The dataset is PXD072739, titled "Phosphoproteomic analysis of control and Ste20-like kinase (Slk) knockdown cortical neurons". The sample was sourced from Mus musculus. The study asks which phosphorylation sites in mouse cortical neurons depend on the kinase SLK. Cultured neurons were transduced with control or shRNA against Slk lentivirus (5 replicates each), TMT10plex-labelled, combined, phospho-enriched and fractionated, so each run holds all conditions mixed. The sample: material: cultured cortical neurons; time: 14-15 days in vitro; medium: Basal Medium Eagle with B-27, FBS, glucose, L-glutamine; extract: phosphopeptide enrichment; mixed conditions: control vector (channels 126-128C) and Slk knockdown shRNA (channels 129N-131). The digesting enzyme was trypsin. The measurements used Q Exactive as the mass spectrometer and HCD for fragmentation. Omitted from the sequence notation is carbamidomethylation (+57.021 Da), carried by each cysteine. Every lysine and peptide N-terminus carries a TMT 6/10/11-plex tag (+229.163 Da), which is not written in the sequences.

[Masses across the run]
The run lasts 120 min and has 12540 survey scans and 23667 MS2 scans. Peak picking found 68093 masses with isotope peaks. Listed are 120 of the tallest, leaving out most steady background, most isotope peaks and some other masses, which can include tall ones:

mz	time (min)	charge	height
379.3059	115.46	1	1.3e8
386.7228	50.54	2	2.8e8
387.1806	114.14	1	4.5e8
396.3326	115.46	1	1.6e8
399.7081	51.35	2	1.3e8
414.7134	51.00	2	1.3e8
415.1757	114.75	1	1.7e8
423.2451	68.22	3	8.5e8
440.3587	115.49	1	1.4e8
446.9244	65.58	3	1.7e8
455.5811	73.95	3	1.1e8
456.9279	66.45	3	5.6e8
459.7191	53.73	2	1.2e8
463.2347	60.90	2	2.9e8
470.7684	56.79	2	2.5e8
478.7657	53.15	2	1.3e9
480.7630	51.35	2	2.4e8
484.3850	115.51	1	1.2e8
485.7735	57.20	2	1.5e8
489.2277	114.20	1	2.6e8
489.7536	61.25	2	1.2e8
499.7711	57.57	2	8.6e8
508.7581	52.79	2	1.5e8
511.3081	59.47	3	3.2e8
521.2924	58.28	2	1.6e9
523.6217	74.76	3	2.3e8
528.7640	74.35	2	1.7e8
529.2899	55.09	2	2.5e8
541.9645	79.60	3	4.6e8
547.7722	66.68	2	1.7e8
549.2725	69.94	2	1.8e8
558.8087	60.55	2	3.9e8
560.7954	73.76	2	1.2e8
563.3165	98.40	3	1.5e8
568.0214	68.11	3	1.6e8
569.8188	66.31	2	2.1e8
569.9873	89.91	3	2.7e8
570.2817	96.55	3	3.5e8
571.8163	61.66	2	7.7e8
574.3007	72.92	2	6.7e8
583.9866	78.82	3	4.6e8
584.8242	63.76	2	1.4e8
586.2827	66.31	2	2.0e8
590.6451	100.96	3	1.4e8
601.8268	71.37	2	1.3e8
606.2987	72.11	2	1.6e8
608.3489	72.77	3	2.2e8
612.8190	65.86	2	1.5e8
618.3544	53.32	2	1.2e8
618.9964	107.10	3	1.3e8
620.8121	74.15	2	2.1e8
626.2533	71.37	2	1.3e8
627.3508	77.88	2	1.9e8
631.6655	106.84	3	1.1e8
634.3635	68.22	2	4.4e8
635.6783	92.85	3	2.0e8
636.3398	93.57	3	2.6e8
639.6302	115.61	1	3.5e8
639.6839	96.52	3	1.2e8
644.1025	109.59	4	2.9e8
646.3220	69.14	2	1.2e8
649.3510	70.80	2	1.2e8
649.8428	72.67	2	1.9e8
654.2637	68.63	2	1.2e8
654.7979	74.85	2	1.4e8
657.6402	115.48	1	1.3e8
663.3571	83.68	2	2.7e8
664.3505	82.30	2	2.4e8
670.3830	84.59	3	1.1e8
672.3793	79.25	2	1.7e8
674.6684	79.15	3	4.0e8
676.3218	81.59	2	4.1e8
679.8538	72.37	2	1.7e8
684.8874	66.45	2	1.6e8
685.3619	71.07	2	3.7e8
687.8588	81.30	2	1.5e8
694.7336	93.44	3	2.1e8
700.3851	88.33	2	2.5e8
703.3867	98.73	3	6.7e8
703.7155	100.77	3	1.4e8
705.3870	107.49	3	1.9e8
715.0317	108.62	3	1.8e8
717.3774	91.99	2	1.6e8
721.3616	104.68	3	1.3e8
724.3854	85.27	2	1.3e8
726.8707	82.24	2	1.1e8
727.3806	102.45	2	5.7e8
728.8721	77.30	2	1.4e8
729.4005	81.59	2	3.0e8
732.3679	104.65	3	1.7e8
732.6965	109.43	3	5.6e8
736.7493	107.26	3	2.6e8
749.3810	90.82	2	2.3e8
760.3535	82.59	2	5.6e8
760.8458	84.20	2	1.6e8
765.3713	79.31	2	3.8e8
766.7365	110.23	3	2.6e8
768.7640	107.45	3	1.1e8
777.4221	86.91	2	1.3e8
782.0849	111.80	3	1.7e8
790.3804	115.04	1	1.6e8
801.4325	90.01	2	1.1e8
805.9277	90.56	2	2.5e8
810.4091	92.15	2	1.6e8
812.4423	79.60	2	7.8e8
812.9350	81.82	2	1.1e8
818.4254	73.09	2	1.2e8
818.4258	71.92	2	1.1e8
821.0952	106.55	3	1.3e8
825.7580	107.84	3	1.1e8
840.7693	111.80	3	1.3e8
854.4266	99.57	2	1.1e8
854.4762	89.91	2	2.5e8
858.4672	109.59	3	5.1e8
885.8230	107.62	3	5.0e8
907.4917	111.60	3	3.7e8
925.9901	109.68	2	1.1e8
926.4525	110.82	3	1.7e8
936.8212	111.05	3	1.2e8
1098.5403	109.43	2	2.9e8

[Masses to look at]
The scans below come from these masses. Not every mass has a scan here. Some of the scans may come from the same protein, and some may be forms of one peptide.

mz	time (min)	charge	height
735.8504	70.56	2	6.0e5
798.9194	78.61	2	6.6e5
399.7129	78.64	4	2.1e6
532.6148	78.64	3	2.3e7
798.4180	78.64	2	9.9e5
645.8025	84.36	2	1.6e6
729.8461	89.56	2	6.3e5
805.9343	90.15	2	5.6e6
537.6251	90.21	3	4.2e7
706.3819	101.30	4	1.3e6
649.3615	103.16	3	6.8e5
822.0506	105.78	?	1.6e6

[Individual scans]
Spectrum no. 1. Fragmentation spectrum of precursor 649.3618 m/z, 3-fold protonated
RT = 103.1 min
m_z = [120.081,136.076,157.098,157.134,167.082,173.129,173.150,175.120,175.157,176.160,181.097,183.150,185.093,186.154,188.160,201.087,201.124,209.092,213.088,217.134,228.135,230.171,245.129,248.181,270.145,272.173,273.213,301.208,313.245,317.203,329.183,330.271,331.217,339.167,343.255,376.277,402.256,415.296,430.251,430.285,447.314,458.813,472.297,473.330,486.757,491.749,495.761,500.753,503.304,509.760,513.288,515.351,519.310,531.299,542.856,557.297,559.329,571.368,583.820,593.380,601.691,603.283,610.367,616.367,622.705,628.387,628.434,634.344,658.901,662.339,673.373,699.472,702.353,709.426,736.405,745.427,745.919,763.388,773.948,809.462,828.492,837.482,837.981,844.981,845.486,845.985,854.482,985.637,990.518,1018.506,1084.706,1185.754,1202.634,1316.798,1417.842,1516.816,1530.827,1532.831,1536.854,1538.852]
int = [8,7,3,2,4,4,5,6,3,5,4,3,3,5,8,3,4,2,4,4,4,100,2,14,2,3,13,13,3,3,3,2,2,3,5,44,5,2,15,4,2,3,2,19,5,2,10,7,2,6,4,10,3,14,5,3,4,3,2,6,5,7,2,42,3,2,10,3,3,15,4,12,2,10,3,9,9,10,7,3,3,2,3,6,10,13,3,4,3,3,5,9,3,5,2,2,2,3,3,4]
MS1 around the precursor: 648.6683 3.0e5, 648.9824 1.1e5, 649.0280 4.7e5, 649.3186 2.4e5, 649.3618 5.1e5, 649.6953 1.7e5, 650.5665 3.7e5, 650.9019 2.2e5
Suggested sequence: AETMTVS[Phospho]SLAIRK selected as M+1 (probable); AETMTVSS[Phospho]LAIRK selected as M+1 (unlikely)
From: Band 4.1-like protein 1 (Epb41l1, Q9Z2H5)
Annotation (top candidate): 173.13: TV-CO internal, 201.12: TV internal, 230.17: whole tag, 273.21: a1, 301.21: b1, 376.28: y1, 402.26: a2, 415.30: y5++, 430.25: b2, 458.81: y6++, 503.30: a3, 513.29: b3-H2O, 515.35: y2-NH3, 531.30: b3, 542.86: y8-H3PO4++, 593.38: y9-H3PO4++, 616.37: precursor-H3PO4+++, 628.43: y3-NH3, 634.34: a4, 658.90: y10-H3PO4++, 662.34: b4, 699.47: y4-NH3, 709.43: y11-H3PO4++, 763.39: b5, 773.95: y12-H3PO4++, 985.64: y7-H3PO4, 1018.51: b8-H3PO4, 1084.71: y8-H3PO4, 1185.75: y9-H3PO4, 1202.63: b10-H3PO4, 1316.80: y10-H3PO4, 1417.84: y11-H3PO4

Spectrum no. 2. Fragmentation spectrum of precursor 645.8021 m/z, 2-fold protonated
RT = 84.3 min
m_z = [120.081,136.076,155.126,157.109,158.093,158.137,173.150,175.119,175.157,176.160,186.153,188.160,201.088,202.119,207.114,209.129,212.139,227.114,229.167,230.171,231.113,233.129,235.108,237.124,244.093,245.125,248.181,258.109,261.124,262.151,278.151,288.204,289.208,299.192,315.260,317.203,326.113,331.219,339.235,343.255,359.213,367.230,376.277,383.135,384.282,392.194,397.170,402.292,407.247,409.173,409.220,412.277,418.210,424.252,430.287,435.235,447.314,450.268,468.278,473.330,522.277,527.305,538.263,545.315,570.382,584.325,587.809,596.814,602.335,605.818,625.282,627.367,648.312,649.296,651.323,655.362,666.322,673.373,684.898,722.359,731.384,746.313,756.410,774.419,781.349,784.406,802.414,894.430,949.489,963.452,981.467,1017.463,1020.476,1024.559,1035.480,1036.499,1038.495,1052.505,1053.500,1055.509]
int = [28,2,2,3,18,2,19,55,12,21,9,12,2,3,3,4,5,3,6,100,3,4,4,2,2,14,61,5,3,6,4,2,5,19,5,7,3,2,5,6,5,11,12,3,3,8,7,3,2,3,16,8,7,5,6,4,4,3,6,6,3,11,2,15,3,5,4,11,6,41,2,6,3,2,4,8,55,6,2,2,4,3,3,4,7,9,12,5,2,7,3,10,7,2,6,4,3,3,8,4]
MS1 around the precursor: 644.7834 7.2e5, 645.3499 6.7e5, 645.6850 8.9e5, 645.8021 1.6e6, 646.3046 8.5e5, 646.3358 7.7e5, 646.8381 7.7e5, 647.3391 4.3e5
Suggested sequence: S[Phospho]LDGAEFSR (confident)
From: Band 4.1-like protein 1 (Epb41l1, Q9Z2H5)
Annotation: 120.08: imm(F), 157.11: y1-H2O, 158.09: y1-NH3, 175.12: y1, 230.17: whole tag, 244.09: DGA internal, 245.13: y2-NH3, 258.11: GAE internal, 261.12: y4-NH3++, 262.15: y2, 392.19: y3-NH3, 397.17: b1, 409.22: y3, 412.28: b2-H3PO4, 527.31: b3-H3PO4, 538.26: y4, 584.33: b4-H3PO4, 596.81: precursor-H3PO4++, 625.28: b3, 648.31: y6-H2O, 649.30: y6-NH3, 655.36: b5-H3PO4, 666.32: y6, 781.35: y7, 784.41: b6-H3PO4, 894.43: y8

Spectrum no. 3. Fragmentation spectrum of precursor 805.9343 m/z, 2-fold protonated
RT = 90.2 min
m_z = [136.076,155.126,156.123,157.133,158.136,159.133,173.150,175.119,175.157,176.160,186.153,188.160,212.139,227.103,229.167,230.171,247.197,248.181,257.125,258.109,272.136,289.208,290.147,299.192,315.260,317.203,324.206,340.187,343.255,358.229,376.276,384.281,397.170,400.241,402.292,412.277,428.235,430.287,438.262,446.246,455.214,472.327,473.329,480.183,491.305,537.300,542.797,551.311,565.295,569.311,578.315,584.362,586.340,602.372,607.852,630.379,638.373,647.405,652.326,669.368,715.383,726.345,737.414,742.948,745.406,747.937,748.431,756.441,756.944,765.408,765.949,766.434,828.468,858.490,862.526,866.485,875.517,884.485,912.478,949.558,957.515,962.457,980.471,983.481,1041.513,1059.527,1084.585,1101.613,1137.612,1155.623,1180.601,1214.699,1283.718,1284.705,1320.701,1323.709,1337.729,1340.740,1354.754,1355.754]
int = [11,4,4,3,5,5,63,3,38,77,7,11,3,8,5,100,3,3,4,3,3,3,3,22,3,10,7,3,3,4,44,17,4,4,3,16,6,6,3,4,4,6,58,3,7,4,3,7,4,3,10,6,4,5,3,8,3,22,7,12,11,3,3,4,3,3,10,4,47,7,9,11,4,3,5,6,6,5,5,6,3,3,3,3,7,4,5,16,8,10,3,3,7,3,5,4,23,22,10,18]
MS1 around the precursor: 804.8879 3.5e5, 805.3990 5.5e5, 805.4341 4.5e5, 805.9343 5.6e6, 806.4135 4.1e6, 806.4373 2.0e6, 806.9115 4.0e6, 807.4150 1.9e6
Suggested sequence: S[Phospho]LPELDRDK (confident)
From: Band 4.1-like protein 1 (Epb41l1, Q9Z2H5)
Annotation: 230.17: whole tag, 340.19: LPE internal, 376.28: y1, 397.17: b1, 412.28: b2-H3PO4, 438.26: y5++, 455.21: PELD internal, 491.31: y2, 542.80: y7-NH3++, 551.31: y7++, 569.31: b8-H3PO4++, 607.85: y8++, 630.38: y3-NH3, 638.37: b4-H3PO4, 647.41: y3, 726.35: PELDRD internal, 745.41: y4-NH3, 756.94: precursor-H3PO4++, 858.49: y5-NH3, 866.49: b6-H3PO4, 875.52: y5, 1084.59: y7-NH3, 1101.61: y7, 1137.61: b8-H3PO4, 1214.70: y8

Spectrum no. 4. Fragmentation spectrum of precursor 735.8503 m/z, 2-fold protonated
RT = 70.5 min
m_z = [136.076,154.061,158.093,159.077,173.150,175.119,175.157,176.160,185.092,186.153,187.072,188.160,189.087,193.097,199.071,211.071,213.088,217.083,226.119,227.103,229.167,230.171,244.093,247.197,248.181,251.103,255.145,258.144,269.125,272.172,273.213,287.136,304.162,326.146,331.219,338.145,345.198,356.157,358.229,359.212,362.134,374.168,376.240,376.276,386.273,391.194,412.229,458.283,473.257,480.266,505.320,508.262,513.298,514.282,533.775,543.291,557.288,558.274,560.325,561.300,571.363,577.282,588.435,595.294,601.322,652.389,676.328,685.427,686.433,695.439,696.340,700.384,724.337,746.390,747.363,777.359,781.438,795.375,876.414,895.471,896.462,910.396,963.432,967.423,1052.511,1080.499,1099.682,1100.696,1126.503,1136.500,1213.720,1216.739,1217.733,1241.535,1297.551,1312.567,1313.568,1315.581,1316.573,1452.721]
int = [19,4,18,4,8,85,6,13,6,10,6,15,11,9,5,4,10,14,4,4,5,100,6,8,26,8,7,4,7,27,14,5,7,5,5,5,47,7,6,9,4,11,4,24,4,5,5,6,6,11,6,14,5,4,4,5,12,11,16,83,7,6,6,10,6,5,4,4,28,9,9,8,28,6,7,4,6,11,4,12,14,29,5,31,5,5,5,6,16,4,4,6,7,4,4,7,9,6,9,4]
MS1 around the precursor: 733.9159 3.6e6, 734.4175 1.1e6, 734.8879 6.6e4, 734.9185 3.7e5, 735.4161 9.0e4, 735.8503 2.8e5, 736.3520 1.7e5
Suggested sequence: DYSEADGLSER (confident)
From: Band 4.1-like protein 1 (Epb41l1, Q9Z2H5)
Annotation: 136.08: imm(Y), 158.09: y1-NH3, 159.08: AD-CO internal, 175.12: y1, 187.07: AD internal, 189.09: SE-CO internal, 199.07: SE-H2O internal, 217.08: SE internal, 230.17: whole tag, 244.09: ADG internal, 251.10: YS internal, 258.14: GLS internal, 287.14: y2-NH3, 304.16: y2, 345.20: b1, 374.17: y3-NH3, 391.19: y3, 480.27: a2, 508.26: b2, 543.29: y5-H2O, 561.30: y5, 577.28: b3-H2O, 595.29: b3, 676.33: y6, 696.34: a4, 724.34: b4, 747.36: y7, 777.36: b5-H2O, 795.38: b5, 876.41: y8, 910.40: b6, 963.43: y9, 967.42: b7, 1052.51: a8, 1080.50: b8, 1126.50: y10

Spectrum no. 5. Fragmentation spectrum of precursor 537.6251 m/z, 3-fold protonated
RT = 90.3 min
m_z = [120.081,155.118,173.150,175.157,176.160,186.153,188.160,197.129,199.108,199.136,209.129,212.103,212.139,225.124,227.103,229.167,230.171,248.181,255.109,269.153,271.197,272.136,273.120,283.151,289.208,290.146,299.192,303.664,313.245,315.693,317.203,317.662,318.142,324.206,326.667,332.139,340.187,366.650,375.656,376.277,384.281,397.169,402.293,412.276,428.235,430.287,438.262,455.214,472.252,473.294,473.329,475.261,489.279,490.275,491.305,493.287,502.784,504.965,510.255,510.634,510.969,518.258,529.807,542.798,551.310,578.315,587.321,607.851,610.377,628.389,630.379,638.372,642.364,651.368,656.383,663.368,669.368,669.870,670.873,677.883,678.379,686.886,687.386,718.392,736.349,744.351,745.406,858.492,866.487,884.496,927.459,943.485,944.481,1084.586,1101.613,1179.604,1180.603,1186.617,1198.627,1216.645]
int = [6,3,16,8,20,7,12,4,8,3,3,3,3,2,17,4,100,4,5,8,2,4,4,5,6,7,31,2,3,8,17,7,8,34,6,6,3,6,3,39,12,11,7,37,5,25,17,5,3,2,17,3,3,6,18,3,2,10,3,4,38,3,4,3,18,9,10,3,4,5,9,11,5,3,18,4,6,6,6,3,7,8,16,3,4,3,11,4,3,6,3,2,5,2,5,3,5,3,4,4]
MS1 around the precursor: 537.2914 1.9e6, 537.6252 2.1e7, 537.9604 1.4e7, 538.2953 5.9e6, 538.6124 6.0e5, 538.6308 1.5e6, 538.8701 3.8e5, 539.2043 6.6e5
Same neutral mass as scan 3, at another charge and at about the same time. Shared peaks include that scan's b1, y1, y2, y5++, y7, y7++ and y8++.
Suggested sequence: S[Phospho]LPELDRDK (confident)
From: Band 4.1-like protein 1 (Epb41l1, Q9Z2H5)
Annotation: 230.17: whole tag, 315.69: y3-NH3++, 324.21: y3++, 340.19: LPE internal, 376.28: y1, 397.17: b1, 412.28: b2-H3PO4, 438.26: y5++, 455.21: PELD internal, 473.29: y2-H2O, 491.31: y2, 502.78: y6++, 504.97: precursor-H3PO4+++, 510.26: b2, 542.80: y7-NH3++, 551.31: y7++, 607.85: y8++, 630.38: y3-NH3, 638.37: b4-H3PO4, 736.35: b4, 745.41: y4-NH3, 858.49: y5-NH3, 866.49: b6-H3PO4, 1084.59: y7-NH3, 1101.61: y7

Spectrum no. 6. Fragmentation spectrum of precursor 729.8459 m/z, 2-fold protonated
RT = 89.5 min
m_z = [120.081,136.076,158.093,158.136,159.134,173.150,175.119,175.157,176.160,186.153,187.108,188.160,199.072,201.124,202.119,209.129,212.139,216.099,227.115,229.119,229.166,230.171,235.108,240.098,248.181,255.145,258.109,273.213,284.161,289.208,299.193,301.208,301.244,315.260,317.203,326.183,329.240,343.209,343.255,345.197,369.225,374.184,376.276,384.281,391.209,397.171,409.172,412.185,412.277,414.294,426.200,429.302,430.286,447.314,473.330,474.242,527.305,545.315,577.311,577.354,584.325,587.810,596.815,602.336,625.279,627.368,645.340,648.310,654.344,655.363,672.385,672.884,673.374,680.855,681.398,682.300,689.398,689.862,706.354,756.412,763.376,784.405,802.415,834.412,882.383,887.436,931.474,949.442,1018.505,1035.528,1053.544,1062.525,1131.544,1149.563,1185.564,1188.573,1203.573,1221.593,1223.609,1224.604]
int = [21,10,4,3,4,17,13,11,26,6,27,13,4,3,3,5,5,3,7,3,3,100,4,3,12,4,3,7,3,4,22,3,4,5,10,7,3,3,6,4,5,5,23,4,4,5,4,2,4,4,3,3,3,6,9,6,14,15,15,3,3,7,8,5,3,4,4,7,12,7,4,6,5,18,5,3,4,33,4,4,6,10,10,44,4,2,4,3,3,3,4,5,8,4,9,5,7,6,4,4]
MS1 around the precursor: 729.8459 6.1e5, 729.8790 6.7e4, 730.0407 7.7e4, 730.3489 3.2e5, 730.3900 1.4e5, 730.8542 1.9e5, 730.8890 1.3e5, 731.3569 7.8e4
Relative to scan 2, this peptide measures about 168.09 Da heavier. Recurring here: that scan's b1 and b3. Shifted by that mass: scan 2's y1 to 343.21 (y3 here), y3 to 577.31 (y5 here), y4 to 706.35 (y6 here), y6 to 834.41 (y8 here), y7 to 949.44 (y9 here).
Suggested sequence: S[Phospho]LDGAEFSRPA (confident)
From: Band 4.1-like protein 1 (Epb41l1, Q9Z2H5)
Annotation: 120.08: imm(F), 187.11: y2, 230.17: whole tag, 240.10: GAE-H2O internal, 258.11: GAE internal, 326.18: y3-NH3, 343.21: y3, 391.21: FSR internal, 397.17: b1, 412.28: b2-H3PO4, 527.31: b3-H3PO4, 577.31: y5, 584.33: b4-H3PO4, 587.81: b9-H3PO4++, 625.28: b3, 655.36: b5-H3PO4, 680.86: precursor-H3PO4++, 682.30: b4, 706.35: y6, 784.41: b6-H3PO4, 834.41: y8, 882.38: b6, 931.47: b7-H3PO4, 949.44: y9, 1018.51: b8-H3PO4, 1062.53: y10

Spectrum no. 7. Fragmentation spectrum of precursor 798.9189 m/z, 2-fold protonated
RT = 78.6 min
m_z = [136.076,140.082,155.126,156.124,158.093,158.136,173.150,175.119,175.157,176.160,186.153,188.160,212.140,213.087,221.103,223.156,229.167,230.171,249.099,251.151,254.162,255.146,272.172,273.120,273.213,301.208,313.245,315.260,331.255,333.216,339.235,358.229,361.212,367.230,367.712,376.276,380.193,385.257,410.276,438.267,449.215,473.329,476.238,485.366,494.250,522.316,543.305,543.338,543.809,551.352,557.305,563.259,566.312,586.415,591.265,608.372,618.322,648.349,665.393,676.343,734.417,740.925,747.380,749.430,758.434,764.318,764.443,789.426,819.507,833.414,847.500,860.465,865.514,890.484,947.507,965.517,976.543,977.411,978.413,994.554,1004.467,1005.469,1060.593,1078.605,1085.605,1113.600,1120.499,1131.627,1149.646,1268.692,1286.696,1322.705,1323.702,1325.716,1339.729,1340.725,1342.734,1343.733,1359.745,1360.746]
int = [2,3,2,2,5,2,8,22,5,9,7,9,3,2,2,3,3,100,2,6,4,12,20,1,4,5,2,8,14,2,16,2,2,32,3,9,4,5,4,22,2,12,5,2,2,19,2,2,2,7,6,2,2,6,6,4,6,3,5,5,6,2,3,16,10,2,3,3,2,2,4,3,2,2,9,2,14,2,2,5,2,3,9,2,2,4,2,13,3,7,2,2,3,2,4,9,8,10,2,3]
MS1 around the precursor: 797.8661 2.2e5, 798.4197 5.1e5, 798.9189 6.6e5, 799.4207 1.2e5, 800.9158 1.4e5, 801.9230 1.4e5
Suggested sequence: HALGGS[Phospho]LEHLPR selected as M+1 (confident)
From: Coiled-coil domain-containing protein 85A (Ccdc85a, Q5SP85)
Annotation: 158.09: y1-NH3, 175.12: y1, 223.16: HL-CO internal, 230.17: whole tag, 251.15: HL internal, 254.16: y2-H2O, 255.15: y2-NH3, 272.17: y2, 339.24: a1, 367.23: b1, 367.71: b6-H3PO4++, 380.19: LEH internal, 385.26: y3, 410.28: a2, 438.27: b2, 522.32: y4, 551.35: b3, 557.31: b9-H3PO4++, 608.37: b4, 665.39: b5, 734.42: b6-H3PO4, 749.43: precursor-H3PO4++, 764.44: y6, 847.50: b7-H3PO4, 890.48: y8-H3PO4, 947.51: y9-H3PO4, 976.54: b8-H3PO4, 1060.59: y10-H3PO4, 1113.60: b9-H3PO4, 1131.63: y11-H3PO4

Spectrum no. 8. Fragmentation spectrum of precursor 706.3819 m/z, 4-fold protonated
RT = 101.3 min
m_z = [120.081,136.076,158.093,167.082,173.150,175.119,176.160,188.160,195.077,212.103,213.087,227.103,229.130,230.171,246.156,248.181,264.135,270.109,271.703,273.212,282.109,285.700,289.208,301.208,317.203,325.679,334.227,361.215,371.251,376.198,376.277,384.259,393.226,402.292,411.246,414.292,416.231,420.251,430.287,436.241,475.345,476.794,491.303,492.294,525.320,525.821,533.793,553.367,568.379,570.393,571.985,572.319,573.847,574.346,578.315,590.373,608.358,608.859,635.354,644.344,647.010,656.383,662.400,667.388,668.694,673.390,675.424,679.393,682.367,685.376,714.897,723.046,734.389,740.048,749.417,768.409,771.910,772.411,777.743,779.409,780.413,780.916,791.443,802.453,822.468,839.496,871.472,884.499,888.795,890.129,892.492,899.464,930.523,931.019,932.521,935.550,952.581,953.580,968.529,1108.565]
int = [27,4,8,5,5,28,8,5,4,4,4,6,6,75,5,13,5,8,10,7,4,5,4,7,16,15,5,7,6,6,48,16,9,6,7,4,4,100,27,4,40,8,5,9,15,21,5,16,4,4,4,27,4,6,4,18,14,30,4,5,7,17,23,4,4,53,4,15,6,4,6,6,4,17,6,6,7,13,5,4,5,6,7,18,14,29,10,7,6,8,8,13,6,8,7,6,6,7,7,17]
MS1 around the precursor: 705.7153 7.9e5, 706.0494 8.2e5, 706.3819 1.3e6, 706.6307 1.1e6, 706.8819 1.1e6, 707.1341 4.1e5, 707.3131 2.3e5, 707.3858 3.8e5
Suggested sequence: SLPELDRDKSDSETEGLVFAR (confident)
From: a variant or close relative of Band 4.1-like protein 1 (Epb41l1, Q9Z2H5)
Annotation: 120.08: imm(F), 158.09: y1-NH3, 175.12: y1, 229.13: y2-NH3, 230.17: whole tag, 246.16: y2, 289.21: a1, 317.20: b1, 376.20: y3-NH3, 393.23: y3, 402.29: a2, 430.29: b2, 492.29: y4, 572.32: b11+++, 578.32: b8++, 644.34: b13+++, 647.01: y15+++, 656.38: b4, 662.40: y6, 723.05: y17+++, 740.05: b16+++, 777.74: b17+++, 791.44: y7, 884.50: b6, 892.49: y8, 1108.57: y10

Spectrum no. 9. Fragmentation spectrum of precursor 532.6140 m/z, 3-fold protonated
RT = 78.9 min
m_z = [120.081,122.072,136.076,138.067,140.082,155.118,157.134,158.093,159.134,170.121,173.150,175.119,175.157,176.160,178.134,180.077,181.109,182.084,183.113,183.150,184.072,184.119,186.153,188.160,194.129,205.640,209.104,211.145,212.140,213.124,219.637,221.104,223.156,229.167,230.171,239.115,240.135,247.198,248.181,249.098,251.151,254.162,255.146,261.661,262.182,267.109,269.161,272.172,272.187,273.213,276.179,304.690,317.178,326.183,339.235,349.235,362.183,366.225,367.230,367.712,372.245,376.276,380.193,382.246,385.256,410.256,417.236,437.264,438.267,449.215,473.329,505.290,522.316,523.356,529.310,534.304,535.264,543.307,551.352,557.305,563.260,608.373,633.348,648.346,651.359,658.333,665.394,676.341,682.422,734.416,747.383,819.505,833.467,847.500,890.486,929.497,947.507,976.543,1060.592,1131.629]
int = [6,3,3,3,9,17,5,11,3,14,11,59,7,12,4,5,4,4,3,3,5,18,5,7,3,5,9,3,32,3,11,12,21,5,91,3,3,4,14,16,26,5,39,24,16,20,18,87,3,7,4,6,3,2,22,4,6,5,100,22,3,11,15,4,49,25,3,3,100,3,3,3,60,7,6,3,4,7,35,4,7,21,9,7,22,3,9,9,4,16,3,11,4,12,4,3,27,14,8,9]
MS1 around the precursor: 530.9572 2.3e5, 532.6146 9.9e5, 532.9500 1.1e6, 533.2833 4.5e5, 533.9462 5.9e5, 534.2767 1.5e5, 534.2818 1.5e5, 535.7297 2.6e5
Suggested sequence: HALGGS[Phospho]LEHLPR (confident)
From: Coiled-coil domain-containing protein 85A (Ccdc85a, Q5SP85)
Annotation: 158.09: y1-NH3, 175.12: y1, 183.15: LP-CO internal, 184.12: b1++, 211.15: LP internal, 219.64: b2++, 223.16: HL-CO internal, 230.17: whole tag, 239.12: EH-CO internal, 249.10: EH-H2O internal, 251.15: HL internal, 254.16: y2-H2O, 255.15: y2-NH3, 261.66: y4++, 267.11: EH internal, 272.17: y2, 276.18: b3++, 304.69: b4++, 317.18: y5-H2O++, 326.18: y5++, 339.24: a1, 362.18: LEH-H2O internal, 367.23: b1, 367.71: b6-H3PO4++, 380.19: LEH internal, 385.26: y3, 417.24: y7-H3PO4++, 438.27: b2, 505.29: y4-NH3, 522.32: y4, 523.36: a3, 551.35: b3, 557.31: b9-H3PO4++, 608.37: b4, 633.35: y5-H2O, 651.36: y5, 665.39: b5, 734.42: b6-H3PO4, 833.47: y7-H3PO4, 847.50: b7-H3PO4, 890.49: y8-H3PO4, 947.51: y9-H3PO4, 976.54: b8-H3PO4, 1060.59: y10-H3PO4, 1131.63: y11-H3PO4

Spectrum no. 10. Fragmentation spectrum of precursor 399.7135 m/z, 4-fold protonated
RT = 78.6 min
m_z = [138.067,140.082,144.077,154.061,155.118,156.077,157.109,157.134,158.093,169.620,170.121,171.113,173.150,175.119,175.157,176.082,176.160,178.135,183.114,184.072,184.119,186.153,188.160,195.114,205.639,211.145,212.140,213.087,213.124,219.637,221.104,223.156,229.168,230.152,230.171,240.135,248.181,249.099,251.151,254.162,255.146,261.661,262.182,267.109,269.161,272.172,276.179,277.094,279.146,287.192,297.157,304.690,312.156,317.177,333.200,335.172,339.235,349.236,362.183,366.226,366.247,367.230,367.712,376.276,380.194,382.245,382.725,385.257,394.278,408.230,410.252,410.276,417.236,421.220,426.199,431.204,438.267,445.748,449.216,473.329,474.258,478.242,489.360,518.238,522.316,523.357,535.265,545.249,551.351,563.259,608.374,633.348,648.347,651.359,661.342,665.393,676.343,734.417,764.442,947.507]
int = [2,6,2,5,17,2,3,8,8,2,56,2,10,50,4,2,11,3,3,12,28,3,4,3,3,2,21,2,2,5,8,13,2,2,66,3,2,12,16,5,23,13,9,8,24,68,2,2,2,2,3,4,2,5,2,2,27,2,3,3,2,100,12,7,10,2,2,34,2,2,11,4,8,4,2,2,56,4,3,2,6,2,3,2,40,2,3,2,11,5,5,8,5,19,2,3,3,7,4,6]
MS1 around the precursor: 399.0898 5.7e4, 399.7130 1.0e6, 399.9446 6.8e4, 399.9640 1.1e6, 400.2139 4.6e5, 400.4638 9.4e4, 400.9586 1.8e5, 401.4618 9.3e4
Same neutral mass as scan 9, at another charge and at about the same time. Shared peaks include that scan's b4++, b5, y1, y2, y3, y4, y4++ and y5.
Suggested sequence: HALGGS[Phospho]LEHLPR (confident)
From: Coiled-coil domain-containing protein 85A (Ccdc85a, Q5SP85)
Annotation: 157.11: y1-H2O, 158.09: y1-NH3, 171.11: LG internal, 175.12: y1, 184.12: b1++, 211.15: LP internal, 219.64: b2++, 223.16: HL-CO internal, 230.17: whole tag, 249.10: EH-H2O internal, 251.15: HL internal, 254.16: y2-H2O, 255.15: y2-NH3, 261.66: y4++, 267.11: EH internal, 272.17: y2, 276.18: b3++, 304.69: b4++, 317.18: y5-H2O++, 333.20: b5++, 339.24: a1, 362.18: LEH-H2O internal, 367.23: b1, 367.71: b6-H3PO4++, 380.19: LEH internal, 382.73: y6++, 385.26: y3, 410.28: a2, 417.24: y7-H3PO4++, 438.27: b2, 445.75: y8-H3PO4++, 474.26: y9-H3PO4++, 522.32: y4, 523.36: a3, 551.35: b3, 608.37: b4, 633.35: y5-H2O, 651.36: y5, 665.39: b5, 734.42: b6-H3PO4, 764.44: y6, 947.51: y9-H3PO4

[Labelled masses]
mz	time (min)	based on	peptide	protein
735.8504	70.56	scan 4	DYSEADGLSER	Epb41l1
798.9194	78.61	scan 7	HALGGS[Phospho]LEHLPR selected as M+1	Ccdc85a
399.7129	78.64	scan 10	HALGGS[Phospho]LEHLPR	Ccdc85a
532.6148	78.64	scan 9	HALGGS[Phospho]LEHLPR	Ccdc85a
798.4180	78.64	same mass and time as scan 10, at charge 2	HALGGS[Phospho]LEHLPR	Ccdc85a
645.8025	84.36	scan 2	S[Phospho]LDGAEFSR	Epb41l1
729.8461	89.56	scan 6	S[Phospho]LDGAEFSRPA	Epb41l1
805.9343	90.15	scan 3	S[Phospho]LPELDRDK	Epb41l1
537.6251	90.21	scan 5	S[Phospho]LPELDRDK	Epb41l1
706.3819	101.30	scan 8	SLPELDRDKSDSETEGLVFAR	a variant or close relative of Epb41l1
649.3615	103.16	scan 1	AETMTVS[Phospho]SLAIRK selected as M+1 (site uncertain)	Epb41l1
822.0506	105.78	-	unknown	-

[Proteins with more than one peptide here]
- Scans 1, 2, 3, 4, 5, 6 and 8: 6 peptides of Band 4.1-like protein 1 (Epb41l1, Q9Z2H5) or of its close relatives.